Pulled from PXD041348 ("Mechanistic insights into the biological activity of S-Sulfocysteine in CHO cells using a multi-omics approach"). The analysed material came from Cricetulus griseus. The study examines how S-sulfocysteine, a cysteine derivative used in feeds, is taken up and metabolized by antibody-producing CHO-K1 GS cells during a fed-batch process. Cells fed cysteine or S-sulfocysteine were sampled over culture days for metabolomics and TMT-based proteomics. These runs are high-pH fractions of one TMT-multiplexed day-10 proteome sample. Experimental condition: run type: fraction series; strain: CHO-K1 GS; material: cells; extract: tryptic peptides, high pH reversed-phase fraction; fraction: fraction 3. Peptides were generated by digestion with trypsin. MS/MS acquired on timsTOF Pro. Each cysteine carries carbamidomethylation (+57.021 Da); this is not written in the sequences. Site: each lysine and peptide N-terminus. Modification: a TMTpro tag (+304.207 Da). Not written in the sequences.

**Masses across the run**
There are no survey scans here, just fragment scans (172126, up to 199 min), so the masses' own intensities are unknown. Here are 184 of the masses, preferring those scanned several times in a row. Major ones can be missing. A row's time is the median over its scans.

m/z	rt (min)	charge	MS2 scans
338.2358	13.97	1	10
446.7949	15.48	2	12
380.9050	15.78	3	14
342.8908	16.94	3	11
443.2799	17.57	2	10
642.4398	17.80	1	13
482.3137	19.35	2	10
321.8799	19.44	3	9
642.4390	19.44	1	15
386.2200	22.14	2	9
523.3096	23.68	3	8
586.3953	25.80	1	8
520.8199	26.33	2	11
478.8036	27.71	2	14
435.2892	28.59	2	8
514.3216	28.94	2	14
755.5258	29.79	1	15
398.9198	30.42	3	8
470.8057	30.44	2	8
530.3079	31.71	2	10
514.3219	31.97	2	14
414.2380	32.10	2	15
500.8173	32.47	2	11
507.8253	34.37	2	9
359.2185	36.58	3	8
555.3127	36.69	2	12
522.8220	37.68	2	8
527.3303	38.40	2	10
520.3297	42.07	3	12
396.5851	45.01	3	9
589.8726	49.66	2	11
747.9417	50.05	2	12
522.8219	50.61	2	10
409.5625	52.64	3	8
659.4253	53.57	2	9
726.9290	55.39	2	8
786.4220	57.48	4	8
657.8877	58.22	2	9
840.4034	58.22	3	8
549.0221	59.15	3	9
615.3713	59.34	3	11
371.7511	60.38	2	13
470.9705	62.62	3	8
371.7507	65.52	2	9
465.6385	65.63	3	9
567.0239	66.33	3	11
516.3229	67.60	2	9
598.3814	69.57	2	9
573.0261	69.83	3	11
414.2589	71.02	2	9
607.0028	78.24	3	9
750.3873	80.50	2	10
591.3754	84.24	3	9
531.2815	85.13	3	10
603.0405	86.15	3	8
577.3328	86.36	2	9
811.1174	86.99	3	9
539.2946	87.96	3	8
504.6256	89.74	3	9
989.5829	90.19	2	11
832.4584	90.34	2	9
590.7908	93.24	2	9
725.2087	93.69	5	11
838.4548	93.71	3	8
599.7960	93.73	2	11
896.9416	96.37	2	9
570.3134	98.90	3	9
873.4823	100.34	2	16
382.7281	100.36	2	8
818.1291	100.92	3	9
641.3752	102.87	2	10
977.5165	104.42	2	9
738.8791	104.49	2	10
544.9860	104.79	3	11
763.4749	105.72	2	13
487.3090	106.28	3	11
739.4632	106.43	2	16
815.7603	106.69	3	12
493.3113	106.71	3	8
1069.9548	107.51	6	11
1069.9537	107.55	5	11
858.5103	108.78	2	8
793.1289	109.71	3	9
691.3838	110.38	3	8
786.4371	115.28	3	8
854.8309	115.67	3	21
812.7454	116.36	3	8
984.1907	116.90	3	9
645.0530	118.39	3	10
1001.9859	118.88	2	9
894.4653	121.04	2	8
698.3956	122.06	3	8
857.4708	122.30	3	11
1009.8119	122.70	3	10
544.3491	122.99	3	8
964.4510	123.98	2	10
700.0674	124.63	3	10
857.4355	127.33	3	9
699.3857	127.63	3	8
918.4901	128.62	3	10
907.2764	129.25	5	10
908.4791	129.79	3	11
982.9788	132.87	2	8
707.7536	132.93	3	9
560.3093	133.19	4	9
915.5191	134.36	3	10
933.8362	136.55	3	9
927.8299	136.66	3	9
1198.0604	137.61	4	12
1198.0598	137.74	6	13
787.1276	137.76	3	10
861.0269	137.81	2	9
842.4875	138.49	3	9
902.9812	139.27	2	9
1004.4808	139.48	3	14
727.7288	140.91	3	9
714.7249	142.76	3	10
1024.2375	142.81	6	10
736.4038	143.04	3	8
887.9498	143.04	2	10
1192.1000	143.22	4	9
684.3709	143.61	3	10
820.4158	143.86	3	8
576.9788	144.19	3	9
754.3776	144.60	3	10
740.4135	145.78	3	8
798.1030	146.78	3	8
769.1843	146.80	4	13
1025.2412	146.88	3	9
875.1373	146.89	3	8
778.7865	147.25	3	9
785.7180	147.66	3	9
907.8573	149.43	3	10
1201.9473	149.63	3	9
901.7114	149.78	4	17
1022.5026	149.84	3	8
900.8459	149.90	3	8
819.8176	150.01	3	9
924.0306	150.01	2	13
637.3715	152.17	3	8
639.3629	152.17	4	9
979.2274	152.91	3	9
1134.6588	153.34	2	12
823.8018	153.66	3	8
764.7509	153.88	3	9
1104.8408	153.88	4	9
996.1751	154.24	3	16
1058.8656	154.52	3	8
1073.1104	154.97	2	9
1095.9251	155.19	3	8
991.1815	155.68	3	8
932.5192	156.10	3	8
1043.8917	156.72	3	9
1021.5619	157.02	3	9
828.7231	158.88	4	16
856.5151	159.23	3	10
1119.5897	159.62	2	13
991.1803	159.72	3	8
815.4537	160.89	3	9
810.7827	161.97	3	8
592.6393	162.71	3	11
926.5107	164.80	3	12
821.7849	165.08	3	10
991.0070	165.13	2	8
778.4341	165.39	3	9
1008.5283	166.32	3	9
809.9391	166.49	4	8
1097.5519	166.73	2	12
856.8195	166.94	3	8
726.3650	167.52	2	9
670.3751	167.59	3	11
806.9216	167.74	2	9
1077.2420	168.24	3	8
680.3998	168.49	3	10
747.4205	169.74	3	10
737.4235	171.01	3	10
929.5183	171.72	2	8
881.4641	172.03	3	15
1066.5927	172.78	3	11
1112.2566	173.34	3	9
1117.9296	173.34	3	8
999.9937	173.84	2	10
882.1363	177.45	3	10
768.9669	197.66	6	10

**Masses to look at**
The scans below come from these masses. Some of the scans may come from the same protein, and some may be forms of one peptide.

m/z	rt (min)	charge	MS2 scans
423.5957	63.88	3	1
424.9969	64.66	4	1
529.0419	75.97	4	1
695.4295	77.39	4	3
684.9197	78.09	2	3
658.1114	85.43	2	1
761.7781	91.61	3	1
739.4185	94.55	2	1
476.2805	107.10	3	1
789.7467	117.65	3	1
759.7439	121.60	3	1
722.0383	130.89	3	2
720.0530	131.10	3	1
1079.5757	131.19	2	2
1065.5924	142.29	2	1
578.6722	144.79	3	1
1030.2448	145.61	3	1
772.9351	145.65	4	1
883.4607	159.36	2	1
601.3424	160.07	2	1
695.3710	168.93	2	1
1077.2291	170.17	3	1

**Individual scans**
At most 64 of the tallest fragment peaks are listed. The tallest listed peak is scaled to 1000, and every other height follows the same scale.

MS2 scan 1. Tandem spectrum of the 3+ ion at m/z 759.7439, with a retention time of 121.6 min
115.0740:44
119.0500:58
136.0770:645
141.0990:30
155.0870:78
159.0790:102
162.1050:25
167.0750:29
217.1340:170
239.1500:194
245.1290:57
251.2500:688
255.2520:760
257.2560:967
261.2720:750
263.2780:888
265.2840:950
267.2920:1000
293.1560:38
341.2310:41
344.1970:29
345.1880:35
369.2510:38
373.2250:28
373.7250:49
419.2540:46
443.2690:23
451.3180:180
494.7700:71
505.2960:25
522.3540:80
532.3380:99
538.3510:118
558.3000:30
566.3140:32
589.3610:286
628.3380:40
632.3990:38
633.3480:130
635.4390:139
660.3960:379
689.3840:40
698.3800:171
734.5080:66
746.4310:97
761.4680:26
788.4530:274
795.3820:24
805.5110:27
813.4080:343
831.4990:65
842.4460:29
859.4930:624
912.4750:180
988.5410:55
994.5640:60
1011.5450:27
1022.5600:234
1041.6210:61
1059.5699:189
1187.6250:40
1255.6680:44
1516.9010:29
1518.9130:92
Matches:
1. NLGAQAYPFVVDCSK (near certain)
From: Estradiol 17-beta-dehydrogenase 11 (Hsd17b11, A0A3L7INX4)
Peak labels:
451.3180,y(1)
538.3510,y(2)
698.3800,y(3)
813.4080,y(4)
912.4750,y(5)
1011.5450,y(6)
1255.6680,y(8)
628.3380,y(8)^2
419.2540,b(1)
532.3380,b(2)
589.3610,b(3)
660.3960,b(4)
788.4530,b(5)
859.4930,b(6)
1022.5600,b(7)
632.3990,a(4)
831.4990,a(6)
994.5640,a(7)
344.1970,int. PFV
136.0770,imm(Y)
Probably co-isolated: AEQINQAAGEASAVLAK [z=3] - b(2) 505.2960, y(2) 522.3540, b(3) 633.3480, y(3) 635.4390, y(4) 734.5080, b(4) 746.4310, b(6) 988.5410, b(7) 1059.5699, b(9) 1187.6250

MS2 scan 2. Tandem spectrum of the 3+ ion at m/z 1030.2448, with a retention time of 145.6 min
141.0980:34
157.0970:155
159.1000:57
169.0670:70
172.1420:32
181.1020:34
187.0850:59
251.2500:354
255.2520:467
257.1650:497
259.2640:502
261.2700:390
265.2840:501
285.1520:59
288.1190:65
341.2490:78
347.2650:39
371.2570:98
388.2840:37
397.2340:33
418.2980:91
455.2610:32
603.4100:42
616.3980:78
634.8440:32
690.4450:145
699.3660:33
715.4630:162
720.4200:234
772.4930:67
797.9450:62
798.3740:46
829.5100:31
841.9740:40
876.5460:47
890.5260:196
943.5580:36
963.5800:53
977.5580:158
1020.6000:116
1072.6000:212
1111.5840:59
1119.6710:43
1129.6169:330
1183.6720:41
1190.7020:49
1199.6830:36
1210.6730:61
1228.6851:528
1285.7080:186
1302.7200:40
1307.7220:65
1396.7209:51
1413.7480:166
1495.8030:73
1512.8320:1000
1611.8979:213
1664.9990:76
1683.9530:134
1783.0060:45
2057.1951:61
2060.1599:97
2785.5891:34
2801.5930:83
Matches:
1. LPTVGGNEGVGQVVAVGSSVSGLKPGD (near certain)
From: Enoyl-[acyl-carrier-protein] reductase, mitochondrial (Mecr, G3H1X7)
Peak labels:
288.1190,y(3)
720.4200,y(4)
890.5260,y(6)
977.5580,y(7)
1307.7220,y(11)
418.2980,b(1)
616.3980,b(3)
715.4630,b(4)
772.4930,b(5)
829.5100,b(6)
943.5580,b(7)
1072.6000,b(8)
1129.6169,b(9)
1228.6851,b(10)
1285.7080,b(11)
1512.8320,b(13)
1611.8979,b(14)
2801.5930,b(24)
1210.6730,b(10)-H2O
1495.8030,b(13)-NH3
157.0970,int. VG
603.4100,int. GLK
690.4450,int. SGLK

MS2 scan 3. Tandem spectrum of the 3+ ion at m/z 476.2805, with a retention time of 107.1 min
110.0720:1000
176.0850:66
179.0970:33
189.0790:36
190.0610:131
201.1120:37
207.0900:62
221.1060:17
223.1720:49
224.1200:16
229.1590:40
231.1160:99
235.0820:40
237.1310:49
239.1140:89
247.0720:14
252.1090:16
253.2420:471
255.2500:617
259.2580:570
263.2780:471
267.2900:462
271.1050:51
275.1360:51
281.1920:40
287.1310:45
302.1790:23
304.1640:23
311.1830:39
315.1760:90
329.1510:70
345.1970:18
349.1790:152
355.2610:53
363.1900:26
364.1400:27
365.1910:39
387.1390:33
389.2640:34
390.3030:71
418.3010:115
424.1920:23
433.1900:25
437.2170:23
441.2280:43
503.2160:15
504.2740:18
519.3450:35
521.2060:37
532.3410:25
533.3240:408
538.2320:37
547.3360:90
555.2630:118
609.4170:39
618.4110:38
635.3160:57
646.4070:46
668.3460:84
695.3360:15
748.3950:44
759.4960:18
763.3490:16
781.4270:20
Matches:
1. LDLLLNHER (near certain)
From: Glutathione S-transferase (A0A8C2QI34)
Peak labels:
304.1640,y(2)
441.2280,y(3)
555.2630,y(4)
668.3460,y(5)
781.4270,y(6)
418.3010,b(1)
533.3240,b(2)
646.4070,b(3)
759.4960,b(4)
287.1310,y(2)-NH3
424.1920,y(3)-NH3
538.2320,y(4)-NH3
390.3030,a(1)
618.4110,a(3)
365.1910,int. LNH
110.0720,imm(H)

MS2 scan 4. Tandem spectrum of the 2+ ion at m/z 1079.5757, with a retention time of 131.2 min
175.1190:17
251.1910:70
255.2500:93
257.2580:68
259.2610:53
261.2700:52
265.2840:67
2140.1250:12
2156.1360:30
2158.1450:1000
Matches:
1. FQDGDITLYQSNAILR (toss-up)
From: Glutathione S-transferase (A0A8C2QI34), if the peptide is right
Peak labels:
175.1190,y(1)
2158.1450,prec

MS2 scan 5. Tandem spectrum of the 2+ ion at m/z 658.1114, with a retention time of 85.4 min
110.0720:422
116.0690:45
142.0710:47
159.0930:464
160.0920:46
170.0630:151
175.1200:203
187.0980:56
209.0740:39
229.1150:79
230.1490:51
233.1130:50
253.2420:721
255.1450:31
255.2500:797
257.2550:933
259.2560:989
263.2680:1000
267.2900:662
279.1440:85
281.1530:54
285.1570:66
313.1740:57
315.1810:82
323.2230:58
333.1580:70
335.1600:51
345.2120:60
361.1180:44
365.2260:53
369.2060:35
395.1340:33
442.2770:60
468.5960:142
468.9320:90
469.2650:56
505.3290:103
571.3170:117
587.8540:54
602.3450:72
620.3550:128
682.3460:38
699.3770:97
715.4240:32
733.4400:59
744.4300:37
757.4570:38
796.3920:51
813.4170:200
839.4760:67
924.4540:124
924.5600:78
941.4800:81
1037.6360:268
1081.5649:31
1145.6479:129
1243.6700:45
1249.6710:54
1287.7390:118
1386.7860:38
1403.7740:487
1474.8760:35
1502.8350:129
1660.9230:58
Matches: unknown

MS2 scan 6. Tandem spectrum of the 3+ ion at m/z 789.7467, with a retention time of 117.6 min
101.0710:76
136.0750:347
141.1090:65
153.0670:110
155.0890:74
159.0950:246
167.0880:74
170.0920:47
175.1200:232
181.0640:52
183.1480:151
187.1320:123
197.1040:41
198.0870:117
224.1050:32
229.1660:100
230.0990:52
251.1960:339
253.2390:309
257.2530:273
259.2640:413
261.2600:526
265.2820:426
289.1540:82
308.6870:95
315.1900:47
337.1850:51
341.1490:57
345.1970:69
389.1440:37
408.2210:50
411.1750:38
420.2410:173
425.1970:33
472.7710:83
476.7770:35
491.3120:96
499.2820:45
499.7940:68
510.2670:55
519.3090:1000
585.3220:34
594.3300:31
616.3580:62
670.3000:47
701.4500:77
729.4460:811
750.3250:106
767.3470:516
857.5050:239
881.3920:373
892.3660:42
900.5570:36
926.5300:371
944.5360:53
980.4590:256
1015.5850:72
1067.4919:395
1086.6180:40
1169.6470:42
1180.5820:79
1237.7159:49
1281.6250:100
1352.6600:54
Matches:
1. DVPLQSAATLSVNPCTAYR (near certain)
From: Enoyl-[acyl-carrier-protein] reductase, mitochondrial (Mecr, G3H1X7)
Peak labels:
175.1200,y(1)
510.2670,y(4)
670.3000,y(5)
767.3470,y(6)
881.3920,y(7)
980.4590,y(8)
1067.4919,y(9)
1180.5820,y(10)
1281.6250,y(11)
1352.6600,y(12)
420.2410,b(1)
519.3090,b(2)
616.3580,b(3)
729.4460,b(4)
857.5050,b(5)
944.5360,b(6)
1086.6180,b(8)
750.3250,y(6)-NH3
926.5300,b(6)-H2O
1169.6470,b(9)-H2O
491.3120,a(2)
701.4500,a(4)
101.0710,imm(Q)
136.0750,imm(Y)

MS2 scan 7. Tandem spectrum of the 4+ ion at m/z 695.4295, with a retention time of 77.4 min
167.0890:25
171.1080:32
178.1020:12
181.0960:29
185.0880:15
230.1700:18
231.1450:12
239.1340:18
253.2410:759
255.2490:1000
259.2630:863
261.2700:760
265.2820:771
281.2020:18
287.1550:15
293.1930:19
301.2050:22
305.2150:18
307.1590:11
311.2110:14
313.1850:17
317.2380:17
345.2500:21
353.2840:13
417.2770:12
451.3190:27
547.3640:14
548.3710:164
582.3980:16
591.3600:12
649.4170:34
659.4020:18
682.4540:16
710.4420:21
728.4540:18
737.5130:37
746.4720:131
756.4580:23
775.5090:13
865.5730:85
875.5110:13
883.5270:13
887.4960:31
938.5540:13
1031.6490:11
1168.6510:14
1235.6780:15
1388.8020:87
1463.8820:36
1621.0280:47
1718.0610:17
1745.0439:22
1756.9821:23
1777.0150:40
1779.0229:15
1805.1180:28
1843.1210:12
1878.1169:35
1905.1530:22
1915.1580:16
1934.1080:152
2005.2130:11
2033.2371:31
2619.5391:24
Matches:
1. KQPPKEPSEVPTPK (very likely)
From: High mobility group protein HMG-I/HMG-Y (LOC100766946, A0A3L7I1G3)
Peak labels:
451.3190,y(1)
548.3710,y(2)
649.4170,y(3)
746.4720,y(4)
737.5130,b(1)
865.5730,b(2)
1621.0280,b(6)
1718.0610,b(7)
1805.1180,b(8)
2033.2371,b(10)
728.4540,y(4)-H2O
2005.2130,a(10)
305.2150,tag ion

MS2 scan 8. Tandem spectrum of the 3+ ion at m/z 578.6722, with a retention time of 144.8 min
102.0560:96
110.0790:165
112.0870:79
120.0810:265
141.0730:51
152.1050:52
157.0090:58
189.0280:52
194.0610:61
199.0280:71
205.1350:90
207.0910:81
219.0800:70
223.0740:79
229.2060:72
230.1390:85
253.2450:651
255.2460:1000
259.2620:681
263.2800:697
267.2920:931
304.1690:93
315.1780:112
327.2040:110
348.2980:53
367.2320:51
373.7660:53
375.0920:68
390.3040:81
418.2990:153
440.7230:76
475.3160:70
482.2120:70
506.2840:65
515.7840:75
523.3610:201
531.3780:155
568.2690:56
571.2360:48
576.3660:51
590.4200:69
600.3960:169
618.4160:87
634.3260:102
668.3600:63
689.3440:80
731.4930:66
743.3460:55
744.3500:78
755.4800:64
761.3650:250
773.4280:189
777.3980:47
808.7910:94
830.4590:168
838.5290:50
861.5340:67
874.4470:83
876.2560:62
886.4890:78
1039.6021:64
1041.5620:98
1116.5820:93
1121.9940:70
Matches:
1. LLSLELQEELSR (very likely)
2. ILSLSGAPCRLSR (long shot)
More than one peptide fits the precursor and some of the fragments.
From: Protein canopy homolog 4 isoform X1 (Cnpy4, A0A9J7JPI0)
Peak labels (best match):
761.3650,y(6)
874.4470,y(7)
1116.5820,y(9)
418.2990,b(1)
531.3780,b(2)
618.4160,b(3)
731.4930,b(4)
744.3500,y(6)-NH3
600.3960,b(3)-H2O
390.3040,a(1)
590.4200,a(3)
112.0870,imm(R-NH3)

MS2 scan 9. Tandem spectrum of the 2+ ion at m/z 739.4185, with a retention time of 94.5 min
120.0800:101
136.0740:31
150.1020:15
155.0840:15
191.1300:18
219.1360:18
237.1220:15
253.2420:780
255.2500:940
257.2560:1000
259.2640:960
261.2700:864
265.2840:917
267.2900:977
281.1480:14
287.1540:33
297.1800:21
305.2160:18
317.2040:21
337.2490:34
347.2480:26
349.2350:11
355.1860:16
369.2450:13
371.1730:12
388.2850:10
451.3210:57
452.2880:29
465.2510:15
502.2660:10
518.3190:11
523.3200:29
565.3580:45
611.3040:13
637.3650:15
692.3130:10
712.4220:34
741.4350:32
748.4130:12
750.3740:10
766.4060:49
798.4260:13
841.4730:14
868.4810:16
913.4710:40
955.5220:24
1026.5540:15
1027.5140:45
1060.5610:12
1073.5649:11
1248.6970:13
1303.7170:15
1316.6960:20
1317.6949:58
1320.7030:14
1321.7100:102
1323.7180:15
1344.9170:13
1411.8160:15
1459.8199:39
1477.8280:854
Matches:
1. FANEFNK (very likely)
From: Biphenyl hydrolase like (Bphl, G3IEG5)
Peak labels:
451.3210,y(1)
565.3580,y(2)
712.4220,y(3)
841.4730,y(4)
955.5220,y(5)
1026.5540,y(6)
452.2880,b(1)
523.3200,b(2)
637.3650,b(3)
766.4060,b(4)
913.4710,b(5)
1027.5140,b(6)
1477.8280,prec
120.0800,imm(F)
305.2160,tag ion

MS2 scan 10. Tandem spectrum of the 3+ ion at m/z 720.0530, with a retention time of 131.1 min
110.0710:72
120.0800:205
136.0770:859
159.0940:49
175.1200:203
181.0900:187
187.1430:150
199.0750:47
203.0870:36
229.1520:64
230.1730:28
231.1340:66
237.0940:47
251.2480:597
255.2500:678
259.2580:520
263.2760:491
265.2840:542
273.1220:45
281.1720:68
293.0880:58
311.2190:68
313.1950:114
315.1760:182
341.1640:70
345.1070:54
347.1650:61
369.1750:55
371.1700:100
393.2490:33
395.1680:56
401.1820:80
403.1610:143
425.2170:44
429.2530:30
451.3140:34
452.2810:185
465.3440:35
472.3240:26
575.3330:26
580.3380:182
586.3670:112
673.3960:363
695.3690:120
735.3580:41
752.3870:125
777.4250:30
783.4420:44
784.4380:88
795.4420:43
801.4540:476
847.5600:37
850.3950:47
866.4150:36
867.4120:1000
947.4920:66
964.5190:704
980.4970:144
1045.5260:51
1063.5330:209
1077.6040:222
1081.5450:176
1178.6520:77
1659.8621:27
Matches:
1. FQDGDITLYQSNAILR (near certain)
From: Glutathione S-transferase (A0A8C2QI34)
Peak labels:
175.1200,y(1)
472.3240,y(4)
586.3670,y(5)
673.3960,y(6)
801.4540,y(7)
964.5190,y(8)
1077.6040,y(9)
1178.6520,y(10)
452.2810,b(1)
580.3380,b(2)
695.3690,b(3)
752.3870,b(4)
867.4120,b(5)
980.4970,b(6)
1081.5450,b(7)
783.4420,y(7)-H2O
784.4380,y(7)-NH3
947.4920,y(8)-NH3
735.3580,b(4)-NH3
850.3950,b(5)-NH3
1063.5330,b(7)-H2O
120.0800,imm(F)
136.0770,imm(Y)

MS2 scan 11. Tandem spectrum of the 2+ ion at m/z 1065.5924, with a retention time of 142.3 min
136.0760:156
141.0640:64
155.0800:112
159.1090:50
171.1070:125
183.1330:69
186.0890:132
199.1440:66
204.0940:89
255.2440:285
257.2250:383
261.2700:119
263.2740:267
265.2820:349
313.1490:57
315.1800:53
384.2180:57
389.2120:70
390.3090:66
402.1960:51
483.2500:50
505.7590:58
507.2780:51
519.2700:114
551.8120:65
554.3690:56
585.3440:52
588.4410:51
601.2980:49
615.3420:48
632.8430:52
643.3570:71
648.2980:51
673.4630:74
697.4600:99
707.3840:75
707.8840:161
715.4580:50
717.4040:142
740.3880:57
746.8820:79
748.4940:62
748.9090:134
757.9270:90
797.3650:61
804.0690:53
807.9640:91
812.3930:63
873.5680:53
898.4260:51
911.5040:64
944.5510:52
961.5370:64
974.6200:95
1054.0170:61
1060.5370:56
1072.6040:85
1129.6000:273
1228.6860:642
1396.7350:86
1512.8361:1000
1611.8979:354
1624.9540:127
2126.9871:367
Against scan 2, this peptide measures about 958.54 Da lighter. The peaks in common include scan 2's b(4), b(8), b(9), b(10), b(13) and b(14).
Matches:
1. LPTVGGNEGVGQVVAVGSSV (likely)
From: Enoyl-[acyl-carrier-protein] reductase, mitochondrial (Mecr, G3H1X7), if the peptide is right
Peak labels:
519.2700,y(6)
717.4040,y(8)
715.4580,b(4)
1072.6040,b(8)
1129.6000,b(9)
1228.6860,b(10)
1512.8361,b(13)
1611.8979,b(14)
697.4600,b(4)-H2O
1396.7350,b(12)-NH3
390.3090,a(1)
384.2180,int. VGQV

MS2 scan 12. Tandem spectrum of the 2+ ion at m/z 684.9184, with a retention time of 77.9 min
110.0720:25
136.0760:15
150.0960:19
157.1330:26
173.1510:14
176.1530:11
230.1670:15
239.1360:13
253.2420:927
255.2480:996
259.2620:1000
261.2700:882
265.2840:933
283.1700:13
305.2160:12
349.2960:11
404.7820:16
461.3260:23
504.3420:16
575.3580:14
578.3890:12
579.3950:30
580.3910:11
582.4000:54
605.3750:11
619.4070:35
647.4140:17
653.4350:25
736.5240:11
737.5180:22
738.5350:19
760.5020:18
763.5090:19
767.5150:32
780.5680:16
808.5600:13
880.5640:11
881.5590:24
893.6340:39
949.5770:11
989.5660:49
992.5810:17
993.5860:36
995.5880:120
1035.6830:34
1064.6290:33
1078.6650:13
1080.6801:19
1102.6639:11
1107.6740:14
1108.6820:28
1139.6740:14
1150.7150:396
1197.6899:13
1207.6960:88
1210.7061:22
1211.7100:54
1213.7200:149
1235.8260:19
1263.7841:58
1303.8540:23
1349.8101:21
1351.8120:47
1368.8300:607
Matches:
1. KALNDIS (likely)
From: Spermidine synthase (Srm, A0A8C2M5T6), if the peptide is right
Peak labels:
737.5180,b(1)
808.5600,b(2)
1035.6830,b(4)
1150.7150,b(5)
1263.7841,b(6)
780.5680,a(2)
893.6340,a(3)
1368.8300,prec
305.2160,tag ion

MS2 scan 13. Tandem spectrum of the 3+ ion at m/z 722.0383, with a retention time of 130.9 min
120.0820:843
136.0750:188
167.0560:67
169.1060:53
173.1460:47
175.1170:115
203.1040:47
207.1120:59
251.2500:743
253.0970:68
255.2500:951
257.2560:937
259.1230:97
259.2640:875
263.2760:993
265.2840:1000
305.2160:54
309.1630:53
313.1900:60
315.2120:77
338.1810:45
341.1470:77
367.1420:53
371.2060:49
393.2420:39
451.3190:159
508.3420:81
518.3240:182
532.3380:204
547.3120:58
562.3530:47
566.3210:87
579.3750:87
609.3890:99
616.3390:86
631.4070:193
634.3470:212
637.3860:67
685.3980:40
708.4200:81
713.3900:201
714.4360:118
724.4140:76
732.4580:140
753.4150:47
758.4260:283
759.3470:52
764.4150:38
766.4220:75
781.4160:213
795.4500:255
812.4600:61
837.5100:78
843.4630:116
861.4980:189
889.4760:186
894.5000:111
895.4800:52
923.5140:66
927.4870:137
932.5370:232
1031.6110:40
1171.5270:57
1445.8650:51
Matches:
1. GGQSFIVGDQISFADYR (very likely)
From: Glutathione S-transferase (A0A8C2QI34)
Peak labels:
175.1170,y(1)
338.1810,y(2)
1171.5270,y(10)
547.3120,b(3)
634.3470,b(4)
781.4160,b(5)
894.5000,b(6)
616.3390,b(4)-H2O
753.4150,a(5)
120.0820,imm(F)
136.0750,imm(Y)
305.2160,tag ion

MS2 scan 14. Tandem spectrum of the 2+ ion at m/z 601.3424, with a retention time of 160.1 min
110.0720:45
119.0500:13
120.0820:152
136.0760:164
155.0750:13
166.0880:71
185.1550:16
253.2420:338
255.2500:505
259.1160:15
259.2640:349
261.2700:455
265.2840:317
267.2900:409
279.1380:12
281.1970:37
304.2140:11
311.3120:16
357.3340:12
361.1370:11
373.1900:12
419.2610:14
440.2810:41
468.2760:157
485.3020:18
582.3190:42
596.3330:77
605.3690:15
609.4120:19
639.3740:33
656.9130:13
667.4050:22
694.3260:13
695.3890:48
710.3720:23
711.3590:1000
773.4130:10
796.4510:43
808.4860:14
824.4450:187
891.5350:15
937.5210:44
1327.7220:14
Matches:
1. YQDILVF (very likely)
From: Spermidine synthase (Srm, A0A8C2M5T6)
Peak labels:
166.0880,y(1)
468.2760,b(1)
596.3330,b(2)
711.3590,b(3)
824.4450,b(4)
937.5210,b(5)
694.3260,b(3)-NH3
440.2810,a(1)
796.4510,a(4)
120.0820,imm(F)
136.0760,imm(Y)

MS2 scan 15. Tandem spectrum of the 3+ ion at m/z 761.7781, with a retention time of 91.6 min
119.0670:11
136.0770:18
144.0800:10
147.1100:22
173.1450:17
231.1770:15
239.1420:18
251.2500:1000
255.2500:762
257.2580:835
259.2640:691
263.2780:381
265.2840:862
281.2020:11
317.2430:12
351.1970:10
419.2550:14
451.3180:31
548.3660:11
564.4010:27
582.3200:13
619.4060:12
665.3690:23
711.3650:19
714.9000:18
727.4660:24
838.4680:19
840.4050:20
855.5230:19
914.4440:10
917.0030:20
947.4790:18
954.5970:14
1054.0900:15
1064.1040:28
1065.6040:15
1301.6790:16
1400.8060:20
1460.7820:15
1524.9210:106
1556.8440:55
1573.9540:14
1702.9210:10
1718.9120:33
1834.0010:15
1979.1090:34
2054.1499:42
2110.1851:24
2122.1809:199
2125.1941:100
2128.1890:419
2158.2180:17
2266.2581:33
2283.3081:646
Matches:
1. NYEEGKVQYLK (very likely)
From: Glutathione S-transferase (A0A8C2QI34)
Peak labels:
451.3180,y(1)
564.4010,y(2)
727.4660,y(3)
855.5230,y(4)
954.5970,y(5)
419.2550,b(1)
582.3200,b(2)
711.3650,b(3)
840.4050,b(4)
665.3690,b(6)^2
714.9000,b(7)^2
1556.8440,b(8)
917.0030,b(10)^2
2283.3081,prec
136.0770,imm(Y)

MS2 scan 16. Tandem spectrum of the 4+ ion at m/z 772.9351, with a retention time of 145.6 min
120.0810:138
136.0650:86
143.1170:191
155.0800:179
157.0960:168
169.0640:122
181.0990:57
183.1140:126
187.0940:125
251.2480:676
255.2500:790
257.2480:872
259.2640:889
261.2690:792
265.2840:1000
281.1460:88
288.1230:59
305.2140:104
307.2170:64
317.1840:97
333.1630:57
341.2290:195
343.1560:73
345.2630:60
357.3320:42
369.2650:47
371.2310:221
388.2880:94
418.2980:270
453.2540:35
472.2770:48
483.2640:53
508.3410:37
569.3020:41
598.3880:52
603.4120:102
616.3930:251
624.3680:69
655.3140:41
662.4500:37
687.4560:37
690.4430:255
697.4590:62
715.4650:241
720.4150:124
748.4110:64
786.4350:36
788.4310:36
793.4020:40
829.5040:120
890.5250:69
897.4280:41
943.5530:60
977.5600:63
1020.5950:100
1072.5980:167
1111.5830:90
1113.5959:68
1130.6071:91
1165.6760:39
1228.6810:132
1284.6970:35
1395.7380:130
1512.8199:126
Same neutral mass as scan 2, at another charge and at about the same time. Shared peaks include that scan's b(7), b(8), b(10), b(13), y(3), y(4), y(6) and y(7).
Matches:
1. LPTVGGNEGVGQVVAVGSSVSGLKPGD (very likely)
From: Enoyl-[acyl-carrier-protein] reductase, mitochondrial (Mecr, G3H1X7)
Peak labels:
288.1230,y(3)
720.4150,y(4)
890.5250,y(6)
977.5600,y(7)
1130.6071,y(21)^2
418.2980,b(1)
616.3930,b(3)
715.4650,b(4)
829.5040,b(6)
943.5530,b(7)
1072.5980,b(8)
1228.6810,b(10)
1512.8199,b(13)
598.3880,b(3)-H2O
697.4590,b(4)-H2O
1395.7380,b(12)-H2O
305.2140,tag ion

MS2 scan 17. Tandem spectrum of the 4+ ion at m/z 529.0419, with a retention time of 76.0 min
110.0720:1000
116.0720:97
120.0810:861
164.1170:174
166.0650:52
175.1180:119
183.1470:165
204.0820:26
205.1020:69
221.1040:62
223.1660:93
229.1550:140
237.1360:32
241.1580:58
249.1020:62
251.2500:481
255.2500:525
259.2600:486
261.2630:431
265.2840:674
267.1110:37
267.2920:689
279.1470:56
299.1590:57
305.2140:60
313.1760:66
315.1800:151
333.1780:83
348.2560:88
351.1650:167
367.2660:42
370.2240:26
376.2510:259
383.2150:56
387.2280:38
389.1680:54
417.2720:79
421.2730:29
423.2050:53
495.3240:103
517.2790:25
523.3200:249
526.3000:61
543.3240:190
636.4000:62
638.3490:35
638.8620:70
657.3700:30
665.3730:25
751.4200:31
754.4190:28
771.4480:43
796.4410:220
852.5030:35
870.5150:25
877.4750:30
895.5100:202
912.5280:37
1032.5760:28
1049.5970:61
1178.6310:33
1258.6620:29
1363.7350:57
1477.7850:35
Matches:
1. AFLDSPEHVNRPISAR (near certain)
From: Glutathione S-transferase (A0A8C2QI34)
Peak labels:
175.1180,y(1)
543.3240,y(5)
912.5280,y(8)
1049.5970,y(9)
1178.6310,y(10)
638.3490,y(11)^2
376.2510,b(1)
523.3200,b(2)
636.4000,b(3)
751.4200,b(4)
315.1800,y(3)-H2O
526.3000,y(5)-NH3
796.4410,y(7)-NH3
895.5100,y(8)-NH3
1032.5760,y(9)-NH3
1258.6620,y(11)-NH3
348.2560,a(1)
495.3240,a(2)
237.1360,int. HV
110.0720,imm(H)
120.0810,imm(F)
305.2140,tag ion

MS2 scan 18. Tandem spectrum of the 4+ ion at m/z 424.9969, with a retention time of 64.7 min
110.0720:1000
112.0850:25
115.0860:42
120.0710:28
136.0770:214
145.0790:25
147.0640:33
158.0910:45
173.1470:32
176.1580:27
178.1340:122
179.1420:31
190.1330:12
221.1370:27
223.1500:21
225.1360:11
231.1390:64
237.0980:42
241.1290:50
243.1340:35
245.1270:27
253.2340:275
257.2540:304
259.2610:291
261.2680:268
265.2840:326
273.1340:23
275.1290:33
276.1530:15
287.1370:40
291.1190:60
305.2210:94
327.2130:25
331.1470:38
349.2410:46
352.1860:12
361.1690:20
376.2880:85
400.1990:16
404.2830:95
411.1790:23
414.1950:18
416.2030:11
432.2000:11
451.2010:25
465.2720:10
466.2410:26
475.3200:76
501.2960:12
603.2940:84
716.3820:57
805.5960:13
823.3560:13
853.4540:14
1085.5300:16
Matches:
1. VAVNGVHLHYQR (near certain)
From: Biphenyl hydrolase like (Bphl, G3IEG5)
Peak labels:
466.2410,y(3)
603.2940,y(4)
716.3820,y(5)
404.2830,b(1)
475.3200,b(2)
158.0910,y(1)-NH3
376.2880,a(1)
110.0720,imm(H)
136.0770,imm(Y)

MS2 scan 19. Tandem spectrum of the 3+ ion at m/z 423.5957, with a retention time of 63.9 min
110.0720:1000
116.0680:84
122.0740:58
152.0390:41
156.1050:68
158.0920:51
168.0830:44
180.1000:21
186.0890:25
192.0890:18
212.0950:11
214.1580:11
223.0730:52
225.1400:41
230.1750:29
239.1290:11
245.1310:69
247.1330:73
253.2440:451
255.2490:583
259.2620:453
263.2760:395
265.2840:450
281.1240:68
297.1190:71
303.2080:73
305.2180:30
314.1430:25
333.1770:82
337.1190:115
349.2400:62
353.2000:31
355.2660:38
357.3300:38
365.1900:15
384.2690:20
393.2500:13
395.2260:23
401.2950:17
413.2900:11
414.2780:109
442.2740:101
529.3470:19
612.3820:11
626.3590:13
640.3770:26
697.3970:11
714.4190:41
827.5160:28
Matches:
1. HLGQQLLR (near certain)
From: Glutathione S-transferase (A0A8C2QI34)
Peak labels:
401.2950,y(3)
529.3470,y(4)
714.4190,y(6)
827.5160,y(7)
442.2740,b(1)
612.3820,b(3)
158.0920,y(1)-NH3
640.3770,y(5)-NH3
697.3970,y(6)-NH3
414.2780,a(1)
110.0720,imm(H)
305.2180,tag ion

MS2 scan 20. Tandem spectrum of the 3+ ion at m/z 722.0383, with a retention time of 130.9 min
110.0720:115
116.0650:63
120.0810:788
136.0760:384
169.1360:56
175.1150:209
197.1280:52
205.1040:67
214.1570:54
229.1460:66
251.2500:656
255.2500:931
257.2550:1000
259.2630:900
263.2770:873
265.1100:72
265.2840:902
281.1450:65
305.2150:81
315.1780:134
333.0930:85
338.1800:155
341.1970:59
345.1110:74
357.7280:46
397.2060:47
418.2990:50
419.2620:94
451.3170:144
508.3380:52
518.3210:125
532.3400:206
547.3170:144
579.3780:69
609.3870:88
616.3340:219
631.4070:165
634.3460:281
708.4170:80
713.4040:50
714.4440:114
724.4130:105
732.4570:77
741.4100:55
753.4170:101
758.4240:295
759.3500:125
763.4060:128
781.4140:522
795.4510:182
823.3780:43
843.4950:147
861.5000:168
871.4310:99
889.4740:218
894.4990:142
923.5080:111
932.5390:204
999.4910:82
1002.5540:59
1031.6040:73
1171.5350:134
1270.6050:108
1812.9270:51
The same precursor as scan 13 and at about the same time. The peaks in common include that scan's b(3), b(4), b(5), b(6), y(2) and y(10).
Matches:
1. GGQSFIVGDQISFADYR (near certain)
From: Glutathione S-transferase (A0A8C2QI34)
Peak labels:
338.1800,y(2)
871.4310,y(7)
999.4910,y(8)
1171.5350,y(10)
1270.6050,y(11)
419.2620,b(2)
547.3170,b(3)
634.3460,b(4)
781.4140,b(5)
894.4990,b(6)
616.3340,b(4)-H2O
763.4060,b(5)-H2O
753.4170,a(5)
120.0810,imm(F)
136.0760,imm(Y)
305.2150,tag ion

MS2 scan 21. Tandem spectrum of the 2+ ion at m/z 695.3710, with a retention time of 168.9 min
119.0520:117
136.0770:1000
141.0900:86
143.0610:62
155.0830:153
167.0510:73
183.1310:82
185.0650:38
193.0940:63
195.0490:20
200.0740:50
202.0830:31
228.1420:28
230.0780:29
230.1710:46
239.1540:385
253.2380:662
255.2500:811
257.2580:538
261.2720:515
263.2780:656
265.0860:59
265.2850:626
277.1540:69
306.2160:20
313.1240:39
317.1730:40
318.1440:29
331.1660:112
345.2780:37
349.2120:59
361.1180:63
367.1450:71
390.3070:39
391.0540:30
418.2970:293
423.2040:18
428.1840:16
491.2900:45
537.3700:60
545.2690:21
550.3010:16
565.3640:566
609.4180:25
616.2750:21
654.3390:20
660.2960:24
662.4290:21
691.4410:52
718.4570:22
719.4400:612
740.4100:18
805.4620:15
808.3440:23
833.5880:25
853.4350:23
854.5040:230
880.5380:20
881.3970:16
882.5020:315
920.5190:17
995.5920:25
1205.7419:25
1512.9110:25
Matches:
1. LFPGYLNDF (near certain)
From: Glutathione S-transferase (A0A8C2QI34)
Peak labels:
418.2970,b(1)
565.3640,b(2)
719.4400,b(4)
882.5020,b(5)
995.5920,b(6)
808.3440,y(7)-NH3
390.3070,a(1)
537.3700,a(2)
691.4410,a(4)
854.5040,a(5)
318.1440,int. PGY
545.2690,int. PGYLN
660.2960,int. PGYLND
136.0770,imm(Y)

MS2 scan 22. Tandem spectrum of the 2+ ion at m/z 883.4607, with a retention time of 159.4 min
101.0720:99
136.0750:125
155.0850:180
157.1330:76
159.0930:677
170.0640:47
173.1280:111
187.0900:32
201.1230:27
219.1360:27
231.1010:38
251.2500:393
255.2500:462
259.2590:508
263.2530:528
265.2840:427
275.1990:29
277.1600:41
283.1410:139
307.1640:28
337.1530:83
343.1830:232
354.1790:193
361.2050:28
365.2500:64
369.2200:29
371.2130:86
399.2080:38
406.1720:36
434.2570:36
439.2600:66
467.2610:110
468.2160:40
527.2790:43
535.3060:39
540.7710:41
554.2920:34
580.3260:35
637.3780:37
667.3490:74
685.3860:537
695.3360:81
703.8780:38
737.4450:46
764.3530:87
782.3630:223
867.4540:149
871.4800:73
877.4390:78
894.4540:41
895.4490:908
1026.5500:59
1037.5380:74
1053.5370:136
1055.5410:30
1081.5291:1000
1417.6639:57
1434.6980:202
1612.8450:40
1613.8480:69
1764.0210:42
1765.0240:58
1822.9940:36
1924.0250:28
Matches:
1. ETCSLWPGQALSL (near certain)
From: Spermidine synthase (Srm, A0A8C2M5T6)
Peak labels:
219.1360,y(2)
685.3860,y(7)
434.2570,b(1)
535.3060,b(2)
695.3360,b(3)
782.3630,b(4)
895.4490,b(5)
1081.5291,b(6)
1434.6980,b(10)
201.1230,y(2)-H2O
764.3530,b(4)-H2O
877.4390,b(5)-H2O
1417.6639,b(10)-NH3
667.3490,a(3)
867.4540,a(5)
1053.5370,a(6)
283.1410,int. PGQ
354.1790,int. PGQA
467.2610,int. PGQAL
554.2920,int. PGQALS
101.0720,imm(Q)
159.0930,imm(W)

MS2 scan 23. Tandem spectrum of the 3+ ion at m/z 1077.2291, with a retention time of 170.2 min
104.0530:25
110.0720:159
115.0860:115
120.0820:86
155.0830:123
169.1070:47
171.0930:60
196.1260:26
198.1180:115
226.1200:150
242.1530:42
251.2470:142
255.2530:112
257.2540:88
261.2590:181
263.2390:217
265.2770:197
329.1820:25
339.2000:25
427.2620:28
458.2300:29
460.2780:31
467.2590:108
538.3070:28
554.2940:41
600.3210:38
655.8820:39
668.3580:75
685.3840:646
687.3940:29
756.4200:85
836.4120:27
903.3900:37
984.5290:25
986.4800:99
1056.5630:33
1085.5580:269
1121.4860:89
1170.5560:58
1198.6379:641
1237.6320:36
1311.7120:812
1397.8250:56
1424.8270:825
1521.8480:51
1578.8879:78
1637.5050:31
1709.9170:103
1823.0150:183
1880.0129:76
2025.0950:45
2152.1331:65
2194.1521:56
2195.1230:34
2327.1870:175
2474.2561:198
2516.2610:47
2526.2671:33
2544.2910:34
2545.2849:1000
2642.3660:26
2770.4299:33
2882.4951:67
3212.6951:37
Matches:
1. TGEGEHAVLLLPGMLGSGSTDFAPQLQSL (near certain)
From: Biphenyl hydrolase like (Bphl, G3IEG5)
Peak labels:
460.2780,y(4)
685.3840,y(6)
756.4200,y(7)
458.2300,b(6)^2
986.4800,b(7)
1085.5580,b(8)
1198.6379,b(9)
1311.7120,b(10)
1424.8270,b(11)
1521.8480,b(12)
1578.8879,b(13)
1709.9170,b(14)
1823.0150,b(15)
1880.0129,b(16)
2327.1870,b(21)
2474.2561,b(22)
1237.6320,b(22)^2
2545.2849,b(23)
2642.3660,b(24)
2770.4299,b(25)
329.1820,y(3)-H2O
668.3580,y(6)-NH3
2194.1521,b(20)-H2O
155.0830,int. PG
226.1200,int. PQ
339.2000,int. PQL
467.2590,int. PQLQ
554.2940,int. PQLQS
104.0530,imm(M)
110.0720,imm(H)
120.0820,imm(F)

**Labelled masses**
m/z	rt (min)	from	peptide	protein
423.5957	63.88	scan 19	HLGQQLLR	Glutathione S-transferase (A0A8C2QI34)
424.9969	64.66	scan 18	VAVNGVHLHYQR	Bphl
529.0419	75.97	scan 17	AFLDSPEHVNRPISAR	Glutathione S-transferase (A0A8C2QI34)
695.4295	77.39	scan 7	KQPPKEPSEVPTPK	High mobility group protein HMG-I/HMG-Y (A0A3L7I1G3)
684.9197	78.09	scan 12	KALNDIS (uncertain)	Srm, if the peptide is right
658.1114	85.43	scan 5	unassigned	-
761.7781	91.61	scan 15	NYEEGKVQYLK	Glutathione S-transferase (A0A8C2QI34)
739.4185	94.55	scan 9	FANEFNK	Bphl
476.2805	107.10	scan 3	LDLLLNHER	Glutathione S-transferase (A0A8C2QI34)
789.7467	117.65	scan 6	DVPLQSAATLSVNPCTAYR	Mecr
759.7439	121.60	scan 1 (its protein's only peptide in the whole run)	NLGAQAYPFVVDCSK	Hsd17b11 (rests on one peptide)
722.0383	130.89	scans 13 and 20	GGQSFIVGDQISFADYR	Glutathione S-transferase (A0A8C2QI34)
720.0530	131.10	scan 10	FQDGDITLYQSNAILR	Glutathione S-transferase (A0A8C2QI34)
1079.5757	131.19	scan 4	FQDGDITLYQSNAILR (uncertain)	Glutathione S-transferase (A0A8C2QI34), if the peptide is right
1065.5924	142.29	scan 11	LPTVGGNEGVGQVVAVGSSV (uncertain)	Mecr, if the peptide is right
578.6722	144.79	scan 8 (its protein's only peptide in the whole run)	LLSLELQEELSR	Cnpy4 (rests on one peptide)
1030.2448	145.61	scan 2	LPTVGGNEGVGQVVAVGSSVSGLKPGD	Mecr
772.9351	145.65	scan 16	LPTVGGNEGVGQVVAVGSSVSGLKPGD	Mecr
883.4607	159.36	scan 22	ETCSLWPGQALSL	Srm
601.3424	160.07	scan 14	YQDILVF	Srm
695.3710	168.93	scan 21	LFPGYLNDF	Glutathione S-transferase (A0A8C2QI34)
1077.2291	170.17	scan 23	TGEGEHAVLLLPGMLGSGSTDFAPQLQSL	Bphl

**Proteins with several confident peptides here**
- Scans 2, 6 and 16: 2 peptides of Enoyl-[acyl-carrier-protein] reductase, mitochondrial (Mecr, G3H1X7). These scans cover residues 100-126 and 155-173 of its 373 residues. Scan 11 may belong here too.
- Scans 3, 10, 13, 15, 17, 19, 20 and 21: 7 peptides of Glutathione S-transferase (A0A8C2QI34). These scans cover residues 71-86, 118-136, 154-170, 172-189 and 207-222 of its 225 residues. Scan 4 may belong here too.
- Scans 9, 18 and 23: 3 peptides of Biphenyl hydrolase like (Bphl, G3IEG5). These scans cover residues 44-84 and 278-284 of its 291 residues.
- Scans 14 and 22: 2 peptides of Spermidine synthase (Srm, A0A8C2M5T6). These scans cover residues 23-35 and 48-54 of its 302 residues. Scan 12 may belong here too.